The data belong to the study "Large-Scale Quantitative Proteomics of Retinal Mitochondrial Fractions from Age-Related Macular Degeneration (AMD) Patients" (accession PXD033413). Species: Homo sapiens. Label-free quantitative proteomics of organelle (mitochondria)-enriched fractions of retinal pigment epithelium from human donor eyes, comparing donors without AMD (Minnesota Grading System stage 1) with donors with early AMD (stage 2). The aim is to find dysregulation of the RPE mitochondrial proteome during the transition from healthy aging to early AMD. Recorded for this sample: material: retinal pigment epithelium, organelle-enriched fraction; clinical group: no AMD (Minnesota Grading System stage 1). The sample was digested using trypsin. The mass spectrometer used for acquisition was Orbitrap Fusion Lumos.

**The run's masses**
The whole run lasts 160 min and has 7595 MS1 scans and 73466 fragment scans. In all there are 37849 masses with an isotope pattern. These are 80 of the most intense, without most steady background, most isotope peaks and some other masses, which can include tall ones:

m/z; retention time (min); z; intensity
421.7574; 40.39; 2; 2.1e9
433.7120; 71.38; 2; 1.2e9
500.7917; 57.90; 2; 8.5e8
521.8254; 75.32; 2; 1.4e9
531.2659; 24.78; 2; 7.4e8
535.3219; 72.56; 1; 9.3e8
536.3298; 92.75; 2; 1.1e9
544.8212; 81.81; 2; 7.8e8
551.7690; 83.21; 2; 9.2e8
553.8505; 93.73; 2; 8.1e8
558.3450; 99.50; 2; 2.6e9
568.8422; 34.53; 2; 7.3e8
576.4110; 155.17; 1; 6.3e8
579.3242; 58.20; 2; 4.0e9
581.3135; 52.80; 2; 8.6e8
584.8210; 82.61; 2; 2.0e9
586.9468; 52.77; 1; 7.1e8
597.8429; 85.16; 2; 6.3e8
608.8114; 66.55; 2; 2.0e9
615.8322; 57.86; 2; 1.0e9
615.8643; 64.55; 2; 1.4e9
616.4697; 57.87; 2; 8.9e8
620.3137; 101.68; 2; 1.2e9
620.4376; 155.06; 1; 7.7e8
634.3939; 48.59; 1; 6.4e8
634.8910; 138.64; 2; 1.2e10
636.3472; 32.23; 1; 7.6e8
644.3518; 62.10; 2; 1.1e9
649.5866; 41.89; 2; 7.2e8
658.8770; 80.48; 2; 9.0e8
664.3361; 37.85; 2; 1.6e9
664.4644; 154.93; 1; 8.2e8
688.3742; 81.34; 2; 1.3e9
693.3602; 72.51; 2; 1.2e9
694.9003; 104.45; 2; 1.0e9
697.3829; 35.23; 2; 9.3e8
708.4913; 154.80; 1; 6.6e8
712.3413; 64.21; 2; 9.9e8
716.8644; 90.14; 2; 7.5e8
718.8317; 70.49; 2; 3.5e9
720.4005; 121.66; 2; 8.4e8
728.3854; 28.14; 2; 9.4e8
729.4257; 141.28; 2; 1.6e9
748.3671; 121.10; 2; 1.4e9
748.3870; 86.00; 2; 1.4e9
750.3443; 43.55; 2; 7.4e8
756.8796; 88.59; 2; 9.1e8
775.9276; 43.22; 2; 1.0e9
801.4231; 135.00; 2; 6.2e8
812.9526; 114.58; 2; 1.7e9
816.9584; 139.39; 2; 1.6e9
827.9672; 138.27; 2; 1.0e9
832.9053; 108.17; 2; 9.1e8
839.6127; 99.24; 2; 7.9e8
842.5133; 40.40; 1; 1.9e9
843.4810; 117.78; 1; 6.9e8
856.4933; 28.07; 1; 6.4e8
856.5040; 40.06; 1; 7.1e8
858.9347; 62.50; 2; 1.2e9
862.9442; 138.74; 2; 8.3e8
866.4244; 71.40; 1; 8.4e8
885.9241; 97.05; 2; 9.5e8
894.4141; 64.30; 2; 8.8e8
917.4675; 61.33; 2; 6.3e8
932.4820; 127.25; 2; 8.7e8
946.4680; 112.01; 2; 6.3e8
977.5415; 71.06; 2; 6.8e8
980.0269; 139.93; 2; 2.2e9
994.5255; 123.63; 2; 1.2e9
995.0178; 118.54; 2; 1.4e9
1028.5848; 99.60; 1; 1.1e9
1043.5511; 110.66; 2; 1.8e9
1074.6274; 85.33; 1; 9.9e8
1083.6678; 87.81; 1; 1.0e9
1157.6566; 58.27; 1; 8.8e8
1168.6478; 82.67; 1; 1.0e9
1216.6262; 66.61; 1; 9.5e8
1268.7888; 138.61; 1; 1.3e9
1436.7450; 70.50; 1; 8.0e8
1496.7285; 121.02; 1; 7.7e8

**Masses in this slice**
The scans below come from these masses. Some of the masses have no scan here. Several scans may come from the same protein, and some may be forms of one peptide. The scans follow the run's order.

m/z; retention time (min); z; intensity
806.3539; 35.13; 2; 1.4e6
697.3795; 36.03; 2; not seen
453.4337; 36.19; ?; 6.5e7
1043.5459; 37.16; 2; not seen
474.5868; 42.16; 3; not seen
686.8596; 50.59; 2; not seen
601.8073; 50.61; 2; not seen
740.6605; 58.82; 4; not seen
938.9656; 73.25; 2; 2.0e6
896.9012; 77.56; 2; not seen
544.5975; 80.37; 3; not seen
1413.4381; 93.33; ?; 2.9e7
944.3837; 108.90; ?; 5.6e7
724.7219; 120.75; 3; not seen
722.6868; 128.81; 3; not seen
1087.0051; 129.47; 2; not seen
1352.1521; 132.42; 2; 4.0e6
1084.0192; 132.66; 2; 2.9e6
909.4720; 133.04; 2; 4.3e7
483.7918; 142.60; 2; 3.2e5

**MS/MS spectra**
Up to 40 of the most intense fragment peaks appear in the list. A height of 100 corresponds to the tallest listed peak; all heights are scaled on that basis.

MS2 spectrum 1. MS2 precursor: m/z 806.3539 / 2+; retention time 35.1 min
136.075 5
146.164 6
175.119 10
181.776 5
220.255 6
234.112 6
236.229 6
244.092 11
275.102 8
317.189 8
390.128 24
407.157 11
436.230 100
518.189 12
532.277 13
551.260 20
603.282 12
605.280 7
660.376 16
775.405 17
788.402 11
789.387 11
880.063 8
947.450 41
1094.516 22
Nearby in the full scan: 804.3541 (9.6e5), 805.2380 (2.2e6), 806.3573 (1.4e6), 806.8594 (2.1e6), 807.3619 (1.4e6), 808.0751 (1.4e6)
Fragment annotation: 175.119 -> y1 | 317.189 -> y3 | 532.277 -> y5 | 660.376 -> y6 | 775.405 -> y7 | 947.450 -> y9 | 1094.516 -> y10 | 275.102 -> b2 | 390.128 -> b3 | 518.189 -> b4 | 603.282 -> y11-NH3++ | 244.092 -> int(DQ) | 407.157 -> int(YDQ) | 136.075 -> imm(Y)
Proposed sequence: [-17.0265]-QYDQFGDDKSQAAR
Confidence in the match: 0.99
Close rivals: none

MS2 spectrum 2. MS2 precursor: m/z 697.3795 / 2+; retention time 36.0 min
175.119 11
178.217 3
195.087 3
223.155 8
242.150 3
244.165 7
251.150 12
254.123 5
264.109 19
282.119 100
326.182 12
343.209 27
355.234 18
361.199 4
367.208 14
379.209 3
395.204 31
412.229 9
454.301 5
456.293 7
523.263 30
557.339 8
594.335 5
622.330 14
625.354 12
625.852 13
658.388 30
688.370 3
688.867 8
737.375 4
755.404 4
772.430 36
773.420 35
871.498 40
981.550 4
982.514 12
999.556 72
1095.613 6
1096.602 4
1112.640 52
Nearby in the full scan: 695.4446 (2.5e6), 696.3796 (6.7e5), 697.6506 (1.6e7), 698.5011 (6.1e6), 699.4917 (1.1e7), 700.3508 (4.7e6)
Fragment annotation: 175.119 -> y1 | 343.209 -> y3 | 456.293 -> y4 | 557.339 -> y5 | 658.388 -> y6 | 772.430 -> y7 | 871.498 -> y8 | 999.556 -> y9 | 1112.640 -> y10 | 625.354 -> y11++ | 282.119 -> b3 | 395.204 -> b4 | 523.263 -> b5 | 622.330 -> b6 | 326.182 -> y3-NH3 | 755.404 -> y7-NH3 | 981.550 -> y9-H2O | 1095.613 -> y10-NH3 | 264.109 -> b3-H2O | 254.123 -> a3 | 367.208 -> a4 | 594.335 -> a6 | 688.370 -> precursor-H2O++ | 688.867 -> precursor-NH3++ | 195.087 -> int(GH) | 223.155 -> int(HL-CO) | 242.150 -> int(LQ) | 251.150 -> int(HL) | 379.209 -> int(HLQ) | 625.852 -> y11++ isotope
Proposed sequence: SGHLQVNTTLPAR
Confidence in the match: 0.99
Close rivals: none

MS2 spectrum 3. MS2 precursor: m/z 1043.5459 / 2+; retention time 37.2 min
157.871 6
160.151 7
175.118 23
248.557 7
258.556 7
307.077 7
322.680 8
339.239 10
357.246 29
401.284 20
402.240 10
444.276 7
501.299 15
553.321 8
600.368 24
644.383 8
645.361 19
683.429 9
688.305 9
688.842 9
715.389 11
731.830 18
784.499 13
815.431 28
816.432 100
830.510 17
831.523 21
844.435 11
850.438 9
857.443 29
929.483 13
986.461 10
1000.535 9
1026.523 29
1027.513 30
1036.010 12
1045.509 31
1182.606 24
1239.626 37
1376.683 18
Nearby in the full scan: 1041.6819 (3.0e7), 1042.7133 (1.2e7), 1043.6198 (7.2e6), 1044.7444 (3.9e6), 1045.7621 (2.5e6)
Fragment annotation: no ion series assigned
Proposed sequence: unknown

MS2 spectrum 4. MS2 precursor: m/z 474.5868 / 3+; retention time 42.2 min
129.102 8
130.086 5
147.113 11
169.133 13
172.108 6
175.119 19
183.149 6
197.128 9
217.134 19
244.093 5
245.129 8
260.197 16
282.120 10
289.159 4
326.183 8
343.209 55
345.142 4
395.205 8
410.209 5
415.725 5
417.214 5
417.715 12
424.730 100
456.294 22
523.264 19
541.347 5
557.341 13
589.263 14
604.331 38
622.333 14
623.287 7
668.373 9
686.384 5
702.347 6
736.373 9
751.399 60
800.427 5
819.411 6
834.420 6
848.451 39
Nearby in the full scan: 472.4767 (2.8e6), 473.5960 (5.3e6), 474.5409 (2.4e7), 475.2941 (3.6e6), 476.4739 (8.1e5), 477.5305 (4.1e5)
Against scan 2, this peptide measures about 27.99 Da heavier. Shared peaks include scan 2's b3, b4, b5, b6, y1, y3, y4 and y5. Shifted by that mass: that scan's y6 to 686.384, y7 to 800.427.
Fragment annotation: 175.119 -> y1 | 343.209 -> y3 | 172.108 -> y3++ | 456.294 -> y4 | 557.341 -> y5 | 686.384 -> y6 | 800.427 -> y7 | 282.120 -> b3 | 395.205 -> b4 | 523.264 -> b5 | 622.333 -> b6 | 736.373 -> b7 | 326.183 -> y3-NH3 | 668.373 -> y6-H2O | 345.142 -> int(NT[+27.9949]T)
Proposed sequence: SGHLQVNT[+27.9949]TLPAR
Confidence in the match: 0.85
Close rivals: SGHLQVNTT[+27.9949]LPAR (confidence 0.05)
Same sequence; the site is what is uncertain.

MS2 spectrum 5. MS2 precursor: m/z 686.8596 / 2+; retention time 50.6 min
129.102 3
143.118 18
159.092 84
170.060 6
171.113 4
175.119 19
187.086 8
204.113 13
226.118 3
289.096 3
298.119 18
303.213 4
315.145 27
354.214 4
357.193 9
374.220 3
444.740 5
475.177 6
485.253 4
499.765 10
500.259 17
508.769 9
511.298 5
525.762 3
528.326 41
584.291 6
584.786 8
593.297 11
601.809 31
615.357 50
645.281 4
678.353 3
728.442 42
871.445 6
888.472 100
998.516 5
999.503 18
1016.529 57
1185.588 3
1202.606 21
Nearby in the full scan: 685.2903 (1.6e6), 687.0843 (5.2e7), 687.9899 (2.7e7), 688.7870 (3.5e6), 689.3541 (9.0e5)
Fragment annotation: 175.119 -> y1 | 303.213 -> y2 | 528.326 -> y4 | 615.357 -> y5 | 728.442 -> y6 | 888.472 -> y7 | 444.740 -> y7++ | 1016.529 -> y8 | 508.769 -> y8++ | 1202.606 -> y9 | 601.809 -> y9++ | 171.113 -> b2 | 357.193 -> b3 | 485.253 -> b4 | 645.281 -> b5 | 511.298 -> y4-NH3 | 871.445 -> y7-NH3 | 998.516 -> y8-H2O | 999.503 -> y8-NH3 | 499.765 -> y8-H2O++ | 500.259 -> y8-NH3++ | 1185.588 -> y9-NH3 | 593.297 -> y9-NH3++ | 143.118 -> a2 | 678.353 -> precursor-NH3++ | 226.118 -> int(PQ) | 289.096 -> int(QC[+57.0215]) | 315.145 -> int(WQ) | 354.214 -> int(PQK) | 475.177 -> int(WQC[+57.0215]) | 159.092 -> imm(W)
Proposed sequence: GIWQC[+57.0215]LSPQKR
Confidence in the match: 0.99
Close rivals: none

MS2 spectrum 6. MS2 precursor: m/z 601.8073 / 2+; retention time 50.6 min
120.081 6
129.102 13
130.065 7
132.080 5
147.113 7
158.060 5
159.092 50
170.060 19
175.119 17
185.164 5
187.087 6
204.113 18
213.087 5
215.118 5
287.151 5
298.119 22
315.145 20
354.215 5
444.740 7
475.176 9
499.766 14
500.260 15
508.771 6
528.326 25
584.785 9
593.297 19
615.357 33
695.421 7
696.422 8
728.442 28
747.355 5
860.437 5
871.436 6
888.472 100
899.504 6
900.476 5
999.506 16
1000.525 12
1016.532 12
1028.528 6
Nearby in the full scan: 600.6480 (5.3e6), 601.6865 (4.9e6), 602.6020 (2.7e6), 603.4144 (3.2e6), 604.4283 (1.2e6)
Compared with scan 5, the neutral mass is about 170.10 Da lighter. Recurring here: that scan's y1, y4, y5, y6, y7, y7++, y8 and y8++. Moved by the same mass: scan 5's b4 to 315.145 (b2 here), b5 to 475.176 (b3 here).
Fragment annotation: 175.119 -> y1 | 528.326 -> y4 | 615.357 -> y5 | 728.442 -> y6 | 888.472 -> y7 | 444.740 -> y7++ | 1016.532 -> y8 | 508.771 -> y8++ | 315.145 -> b2 | 475.176 -> b3 | 999.506 -> y8-NH3 | 499.766 -> y8-H2O++ | 500.260 -> y8-NH3++ | 298.119 -> b2-NH3 | 287.151 -> a2 | 593.297 -> precursor-NH3++ | 354.215 -> int(PQK) | 159.092 -> imm(W)
Proposed sequence: WQC[+57.0215]LSPQKR
Confidence in the match: 0.99
Close rivals: none

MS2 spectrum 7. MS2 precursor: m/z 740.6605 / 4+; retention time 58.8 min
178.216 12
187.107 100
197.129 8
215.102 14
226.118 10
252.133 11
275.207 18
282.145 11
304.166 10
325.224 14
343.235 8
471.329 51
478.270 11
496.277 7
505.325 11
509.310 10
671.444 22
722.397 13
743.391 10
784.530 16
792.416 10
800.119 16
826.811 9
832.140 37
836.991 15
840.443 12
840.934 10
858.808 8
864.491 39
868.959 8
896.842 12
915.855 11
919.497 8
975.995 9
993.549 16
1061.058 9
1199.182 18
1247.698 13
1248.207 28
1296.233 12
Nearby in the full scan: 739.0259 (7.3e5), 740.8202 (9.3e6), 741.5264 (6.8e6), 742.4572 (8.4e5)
Fragment annotation: 275.207 -> y2 | 471.329 -> y4 | 671.444 -> y6 | 784.530 -> y7 | 505.325 -> y9++ | 836.991 -> y15++ | 993.549 -> y18++ | 1199.182 -> y22++ | 1247.698 -> y23++ | 832.140 -> y23+++ | 1296.233 -> y24++ | 864.491 -> y24+++ | 896.842 -> y25+++ | 915.855 -> y26+++ | 215.102 -> b2 | 975.995 -> b19++ | 187.107 -> a2 | 197.129 -> int(PV) | 226.118 -> int(PQ) | 252.133 -> int(GPP) | 282.145 -> int(PSP) | 325.224 -> int(PVK) | 478.270 -> int(PPPVS) | 509.310 -> int(PPVSK) | 1248.207 -> y23++ isotope
Proposed sequence: DVGPPPPVSKPSEPRPSPEPQISIPVKK
Confidence in the match: 0.90
Close rivals: none

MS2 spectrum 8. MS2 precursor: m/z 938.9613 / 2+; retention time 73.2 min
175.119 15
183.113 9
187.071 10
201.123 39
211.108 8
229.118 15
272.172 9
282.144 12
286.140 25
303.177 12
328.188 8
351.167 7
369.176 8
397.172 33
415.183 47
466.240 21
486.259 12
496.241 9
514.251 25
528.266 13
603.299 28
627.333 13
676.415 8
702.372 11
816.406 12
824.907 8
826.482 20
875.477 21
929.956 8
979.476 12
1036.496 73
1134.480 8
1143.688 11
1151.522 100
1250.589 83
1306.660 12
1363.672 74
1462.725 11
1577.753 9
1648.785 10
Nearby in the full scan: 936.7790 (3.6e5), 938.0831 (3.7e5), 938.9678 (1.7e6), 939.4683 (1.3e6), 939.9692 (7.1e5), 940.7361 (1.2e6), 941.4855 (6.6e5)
Fragment annotation: 175.119 -> y1 | 303.177 -> y3 | 466.240 -> y4 | 603.299 -> y5 | 702.372 -> y6 | 816.406 -> y7 | 979.476 -> y8 | 1036.496 -> y9 | 1151.522 -> y10 | 1250.589 -> y11 | 1363.672 -> y12 | 824.907 -> y15++ | 229.118 -> b2 | 415.183 -> b4 | 514.251 -> b5 | 627.333 -> b6 | 211.108 -> b2-H2O | 282.144 -> b3-H2O | 397.172 -> b4-H2O | 496.241 -> b5-H2O | 201.123 -> a2 | 929.956 -> precursor-H2O++ | 187.071 -> int(AD) | 286.140 -> int(VAD) | 328.188 -> int(DVL)
Proposed sequence: EVADVLVDGYNVHYGAR
Confidence in the match: 0.99
Close rivals: none

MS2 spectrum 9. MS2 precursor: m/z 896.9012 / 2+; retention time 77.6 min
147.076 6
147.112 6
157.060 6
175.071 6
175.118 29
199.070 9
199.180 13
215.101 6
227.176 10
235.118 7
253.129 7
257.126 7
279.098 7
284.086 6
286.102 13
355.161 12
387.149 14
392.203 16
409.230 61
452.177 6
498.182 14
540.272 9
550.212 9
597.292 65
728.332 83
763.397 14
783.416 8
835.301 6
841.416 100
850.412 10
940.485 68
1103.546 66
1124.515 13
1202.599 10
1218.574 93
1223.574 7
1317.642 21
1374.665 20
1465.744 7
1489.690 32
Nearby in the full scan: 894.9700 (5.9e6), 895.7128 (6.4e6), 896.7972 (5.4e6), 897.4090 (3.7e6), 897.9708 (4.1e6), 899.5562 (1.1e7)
Fragment annotation: 175.118 -> y1 | 409.230 -> y3 | 540.272 -> y4 | 597.292 -> y5 | 728.332 -> y6 | 841.416 -> y7 | 940.485 -> y8 | 1103.546 -> y9 | 1218.574 -> y10 | 1317.642 -> y11 | 1374.665 -> y12 | 1489.690 -> y13 | 175.071 -> b2 | 392.203 -> y3-NH3 | 157.060 -> b2-H2O | 286.102 -> b3-H2O | 835.301 -> b8-H2O | 147.076 -> a2 | 215.101 -> int(VD) | 235.118 -> int(PH) | 279.098 -> int(DY) | 387.149 -> int(N[+0.9840]GVD)
Proposed sequence: SSEN[+0.9840]GVDYVIMGMPHR
Confidence in the match: 0.99
Close rivals: none

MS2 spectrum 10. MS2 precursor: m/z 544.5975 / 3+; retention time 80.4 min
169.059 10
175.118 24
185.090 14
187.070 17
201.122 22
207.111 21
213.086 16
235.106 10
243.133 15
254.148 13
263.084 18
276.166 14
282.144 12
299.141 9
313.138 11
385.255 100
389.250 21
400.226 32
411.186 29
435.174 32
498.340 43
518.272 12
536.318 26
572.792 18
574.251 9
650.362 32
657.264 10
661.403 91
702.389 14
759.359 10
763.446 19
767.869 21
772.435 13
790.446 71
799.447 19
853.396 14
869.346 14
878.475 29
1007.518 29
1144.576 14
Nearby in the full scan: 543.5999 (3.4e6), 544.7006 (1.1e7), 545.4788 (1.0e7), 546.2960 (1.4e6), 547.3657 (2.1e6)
Fragment annotation: 175.118 -> y1 | 276.166 -> y2 | 389.250 -> y3 | 536.318 -> y4 | 650.362 -> y5 | 763.446 -> y6 | 878.475 -> y7 | 1007.518 -> y8 | 1144.576 -> y9 | 572.792 -> y9++ | 767.869 -> y12++ | 213.086 -> b2 | 313.138 -> b5++ | 869.346 -> b7 | 435.174 -> b7++ | 759.359 -> y12-NH3++ | 185.090 -> a2
Proposed sequence: PDFQHEDLNFLTR
Confidence in the match: 0.99
Close rivals: none

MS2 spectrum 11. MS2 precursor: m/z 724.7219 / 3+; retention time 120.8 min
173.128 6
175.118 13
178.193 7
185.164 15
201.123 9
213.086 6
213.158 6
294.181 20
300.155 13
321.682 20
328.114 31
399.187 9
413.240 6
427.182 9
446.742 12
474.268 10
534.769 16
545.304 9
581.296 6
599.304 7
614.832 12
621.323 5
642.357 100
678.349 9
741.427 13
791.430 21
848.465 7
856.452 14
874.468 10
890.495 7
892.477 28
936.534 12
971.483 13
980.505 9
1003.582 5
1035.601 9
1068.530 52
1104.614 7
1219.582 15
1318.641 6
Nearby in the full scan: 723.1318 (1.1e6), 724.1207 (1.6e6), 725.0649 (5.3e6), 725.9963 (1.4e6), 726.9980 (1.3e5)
Fragment annotation: 175.118 -> y1 | 474.268 -> y4 | 545.304 -> y5 | 642.357 -> y6 | 321.682 -> y6++ | 741.427 -> y7 | 856.452 -> y8 | 971.483 -> y9 | 1068.530 -> y10 | 534.769 -> y10++ | 980.505 -> y19++ | 213.158 -> b2 | 890.495 -> b9 | 1003.582 -> b10 | 185.164 -> a2 | 213.086 -> int(PD) | 294.181 -> int(PPV) | 300.155 -> int(EGL) | 328.114 -> int(PDD) | 427.182 -> int(PDDV) | 581.296 -> int(PVPTEG) | 599.304 -> int(PTEGLT) | 621.323 -> int(PPVPTE)
Proposed sequence: VLPPVPTEGLTPDDVPALADR
Confidence in the match: 0.99
Close rivals: none

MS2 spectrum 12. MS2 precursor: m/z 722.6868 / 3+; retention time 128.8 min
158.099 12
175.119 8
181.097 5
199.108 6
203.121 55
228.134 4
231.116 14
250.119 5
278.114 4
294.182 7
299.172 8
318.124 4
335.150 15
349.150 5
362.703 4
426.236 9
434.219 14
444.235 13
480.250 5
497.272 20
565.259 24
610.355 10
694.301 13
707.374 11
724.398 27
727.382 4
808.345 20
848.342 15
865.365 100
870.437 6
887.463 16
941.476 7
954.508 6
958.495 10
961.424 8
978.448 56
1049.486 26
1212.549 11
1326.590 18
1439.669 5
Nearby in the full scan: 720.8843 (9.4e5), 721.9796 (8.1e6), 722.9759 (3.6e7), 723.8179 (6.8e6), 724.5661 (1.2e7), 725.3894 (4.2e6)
Fragment annotation: 175.119 -> y1 | 335.150 -> y2 | 434.219 -> y3 | 565.259 -> y4 | 694.301 -> y5 | 808.345 -> y6 | 865.365 -> y7 | 978.448 -> y8 | 1049.486 -> y9 | 1212.549 -> y10 | 1326.590 -> y11 | 1439.669 -> y12 | 231.116 -> b2 | 727.382 -> b7 | 954.508 -> b9 | 318.124 -> y2-NH3 | 848.342 -> y7-NH3 | 961.424 -> y8-NH3 | 203.121 -> a2 | 181.097 -> int(PT-H2O) | 199.108 -> int(PT) | 228.134 -> int(IN) | 250.119 -> int(NY-CO) | 278.114 -> int(NY) | 299.172 -> int(INA) | 349.150 -> int(NYA) | 426.236 -> int(PTIN) | 497.272 -> int(PTINA) | 610.355 -> int(PTINAI)
Proposed sequence: MVPTINAINYALGNEMVC[+57.0215]R
Confidence in the match: 0.99
Close rivals: none

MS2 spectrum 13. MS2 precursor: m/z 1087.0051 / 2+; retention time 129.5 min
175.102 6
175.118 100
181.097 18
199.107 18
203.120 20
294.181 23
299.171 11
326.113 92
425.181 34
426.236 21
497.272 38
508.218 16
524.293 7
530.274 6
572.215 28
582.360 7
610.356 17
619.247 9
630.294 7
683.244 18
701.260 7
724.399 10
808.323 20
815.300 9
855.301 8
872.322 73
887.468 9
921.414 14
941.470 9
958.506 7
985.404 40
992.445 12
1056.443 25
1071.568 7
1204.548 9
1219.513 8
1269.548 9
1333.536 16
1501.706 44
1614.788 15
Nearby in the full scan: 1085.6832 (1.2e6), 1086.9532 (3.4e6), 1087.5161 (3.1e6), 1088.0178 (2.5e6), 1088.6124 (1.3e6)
Compared with scan 12, the neutral mass is about 6.96 Da heavier. The peaks in common include scan 12's y1. Shifted by that mass: that scan's y4 to 572.215, y5 to 701.260, y6 to 815.300, y7 to 872.322, y8 to 985.404.
Fragment annotation: 175.118 -> y1 | 326.113 -> y2 | 425.181 -> y3 | 572.215 -> y4 | 701.260 -> y5 | 815.300 -> y6 | 872.322 -> y7 | 985.404 -> y8 | 1056.443 -> y9 | 1219.513 -> y10 | 508.218 -> y4-CH4SO | 683.244 -> y5-H2O | 808.323 -> y7-CH4SO | 855.301 -> y7-NH3 | 921.414 -> y8-CH4SO | 992.445 -> y9-CH4SO | 1269.548 -> y11-CH4SO | 524.293 -> b5-H2O | 203.120 -> a2 | 181.097 -> int(PT-H2O) | 199.107 -> int(PT) | 299.171 -> int(INA) | 426.236 -> int(PTIN) | 497.272 -> int(PTINA) | 610.356 -> int(PTINAI)
Proposed sequence: MVPTINAINYALGNEM[+15.9949]VC[+47.9847]R
Confidence in the match: 0.90
Close rivals: none

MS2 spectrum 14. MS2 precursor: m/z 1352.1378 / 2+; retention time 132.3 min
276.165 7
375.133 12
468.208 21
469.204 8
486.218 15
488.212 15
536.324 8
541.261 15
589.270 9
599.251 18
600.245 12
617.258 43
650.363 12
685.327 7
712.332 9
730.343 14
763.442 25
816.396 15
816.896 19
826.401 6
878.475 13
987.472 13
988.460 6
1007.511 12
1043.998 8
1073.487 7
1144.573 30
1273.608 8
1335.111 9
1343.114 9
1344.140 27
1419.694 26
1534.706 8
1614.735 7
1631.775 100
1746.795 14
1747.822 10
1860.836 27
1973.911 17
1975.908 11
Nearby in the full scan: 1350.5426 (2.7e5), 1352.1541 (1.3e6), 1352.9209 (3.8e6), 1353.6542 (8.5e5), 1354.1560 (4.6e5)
Against scan 10, the neutral mass is about 1071.49 Da heavier. Recurring here: that scan's y2, y4, y5, y6, y7, y8 and y9.
Fragment annotation: 276.165 -> y2 | 536.324 -> y4 | 650.363 -> y5 | 763.442 -> y6 | 878.475 -> y7 | 1007.511 -> y8 | 1144.573 -> y9 | 1419.694 -> y11 | 1534.706 -> y12 | 1631.775 -> y13 | 816.396 -> y13++ | 1746.795 -> y14 | 1860.836 -> y15 | 1973.911 -> y16 | 987.472 -> y16++ | 1043.998 -> y17++ | 486.218 -> b4 | 617.258 -> b5 | 730.343 -> b6 | 1614.735 -> y13-NH3 | 468.208 -> b4-H2O | 599.251 -> b5-H2O | 712.332 -> b6-H2O | 826.401 -> b7-NH3 | 1343.114 -> precursor-H2O++ | 375.133 -> int(ENM) | 488.212 -> int(IENM) | 816.896 -> y13++ isotope
Proposed sequence: EIENMILNDPDFQHEDLNFLTR
Confidence in the match: 0.99
Close rivals: none

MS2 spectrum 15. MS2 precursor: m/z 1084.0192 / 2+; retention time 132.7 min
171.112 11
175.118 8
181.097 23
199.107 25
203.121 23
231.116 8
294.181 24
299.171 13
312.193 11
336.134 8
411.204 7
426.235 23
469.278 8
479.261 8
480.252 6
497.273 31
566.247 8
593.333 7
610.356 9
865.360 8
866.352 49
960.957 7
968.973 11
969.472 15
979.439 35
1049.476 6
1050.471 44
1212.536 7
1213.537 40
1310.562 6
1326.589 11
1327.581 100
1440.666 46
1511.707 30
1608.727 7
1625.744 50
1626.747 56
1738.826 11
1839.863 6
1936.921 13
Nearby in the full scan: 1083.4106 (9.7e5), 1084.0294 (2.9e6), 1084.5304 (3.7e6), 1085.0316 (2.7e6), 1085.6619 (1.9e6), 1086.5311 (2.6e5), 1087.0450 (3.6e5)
Compared with scan 12, the neutral mass is about 0.99 Da heavier. Shared peaks include scan 12's b2 and y1. Shifted by that mass: scan 12's y7 to 866.352, y8 to 979.439, y9 to 1050.471, y10 to 1213.537, y11 to 1327.581.
Fragment annotation: 175.118 -> y1 | 866.352 -> y7 | 979.439 -> y8 | 1050.471 -> y9 | 1213.537 -> y10 | 1327.581 -> y11 | 1440.666 -> y12 | 1511.707 -> y13 | 1625.744 -> y14 | 1738.826 -> y15 | 1839.863 -> y16 | 1936.921 -> y17 | 968.973 -> y17++ | 231.116 -> b2 | 1310.562 -> y11-NH3 | 1608.727 -> y14-NH3 | 411.204 -> b4-H2O | 203.121 -> a2 | 171.112 -> int(LG) | 181.097 -> int(PT-H2O) | 199.107 -> int(PT) | 294.181 -> int(PTI-H2O) | 299.171 -> int(INA) | 312.193 -> int(PTI) | 426.235 -> int(PTIN) | 497.273 -> int(PTINA) | 610.356 -> int(PTINAI) | 969.472 -> y17++ isotope | 1626.747 -> y14 isotope
Proposed sequence: MVPTINAINYALGN[+0.9840]EMVC[+57.0215]R
Confidence in the match: 0.90
Close rivals: none

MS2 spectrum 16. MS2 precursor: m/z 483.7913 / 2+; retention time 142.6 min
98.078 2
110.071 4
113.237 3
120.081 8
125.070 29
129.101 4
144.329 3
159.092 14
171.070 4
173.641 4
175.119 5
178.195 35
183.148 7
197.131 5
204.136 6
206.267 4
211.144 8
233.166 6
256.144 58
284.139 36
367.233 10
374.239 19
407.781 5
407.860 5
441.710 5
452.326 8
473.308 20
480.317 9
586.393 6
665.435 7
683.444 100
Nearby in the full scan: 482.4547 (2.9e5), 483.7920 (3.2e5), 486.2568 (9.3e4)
Fragment annotation: 204.136 -> y2 | 374.239 -> y4 | 473.308 -> y5 | 586.393 -> y6 | 683.444 -> y7 | 284.139 -> b2 | 129.101 -> y1-H2O | 256.144 -> a2 | 183.148 -> int(PI-CO) | 211.144 -> int(PI) | 367.233 -> int(PIVG) | 480.317 -> int(PIVGL) | 159.092 -> imm(W)
Proposed sequence: PWPIVGLGK
Confidence in the match: 0.99
Close rivals: none

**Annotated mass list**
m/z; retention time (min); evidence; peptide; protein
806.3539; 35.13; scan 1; [-17.0265]-QYDQFGDDKSQAAR; DNAJB12
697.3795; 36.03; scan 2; SGHLQVNTTLPAR; RGR
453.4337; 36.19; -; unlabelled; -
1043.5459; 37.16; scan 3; unlabelled; -
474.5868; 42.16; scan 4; SGHLQVNT[+27.9949]TLPAR (site uncertain); RGR
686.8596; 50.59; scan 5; GIWQC[+57.0215]LSPQKR; RGR
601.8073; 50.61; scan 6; WQC[+57.0215]LSPQKR; RGR
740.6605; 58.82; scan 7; DVGPPPPVSKPSEPRPSPEPQISIPVKK; PDHX
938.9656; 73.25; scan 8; EVADVLVDGYNVHYGAR; CLPB
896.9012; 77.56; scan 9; SSEN[+0.9840]GVDYVIMGMPHR; OGDH
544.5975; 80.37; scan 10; PDFQHEDLNFLTR; ACOX1
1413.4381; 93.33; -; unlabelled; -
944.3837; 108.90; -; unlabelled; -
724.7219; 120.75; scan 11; VLPPVPTEGLTPDDVPALADR; AGPAT1
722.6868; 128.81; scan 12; MVPTINAINYALGNEMVC[+57.0215]R; RGR
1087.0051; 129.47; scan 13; MVPTINAINYALGNEM[+15.9949]VC[+47.9847]R; RGR
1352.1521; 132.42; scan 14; EIENMILNDPDFQHEDLNFLTR; ACOX1
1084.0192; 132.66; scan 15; MVPTINAINYALGN[+0.9840]EMVC[+57.0215]R; RGR
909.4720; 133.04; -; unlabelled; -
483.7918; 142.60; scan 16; PWPIVGLGK; TMEM245

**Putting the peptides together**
- Scans 2, 4, 5, 6, 12, 13 and 15: 4 peptides of RPE-retinal G protein-coupled receptor (RGR, P47804). These scans cover residues 206-218 and 256-285 of its 291 residues.
- Scans 10 and 14: 2 peptides of Peroxisomal acyl-coenzyme A oxidase 1 (ACOX1, Q15067). These scans cover residues 35-56 of its 660 residues.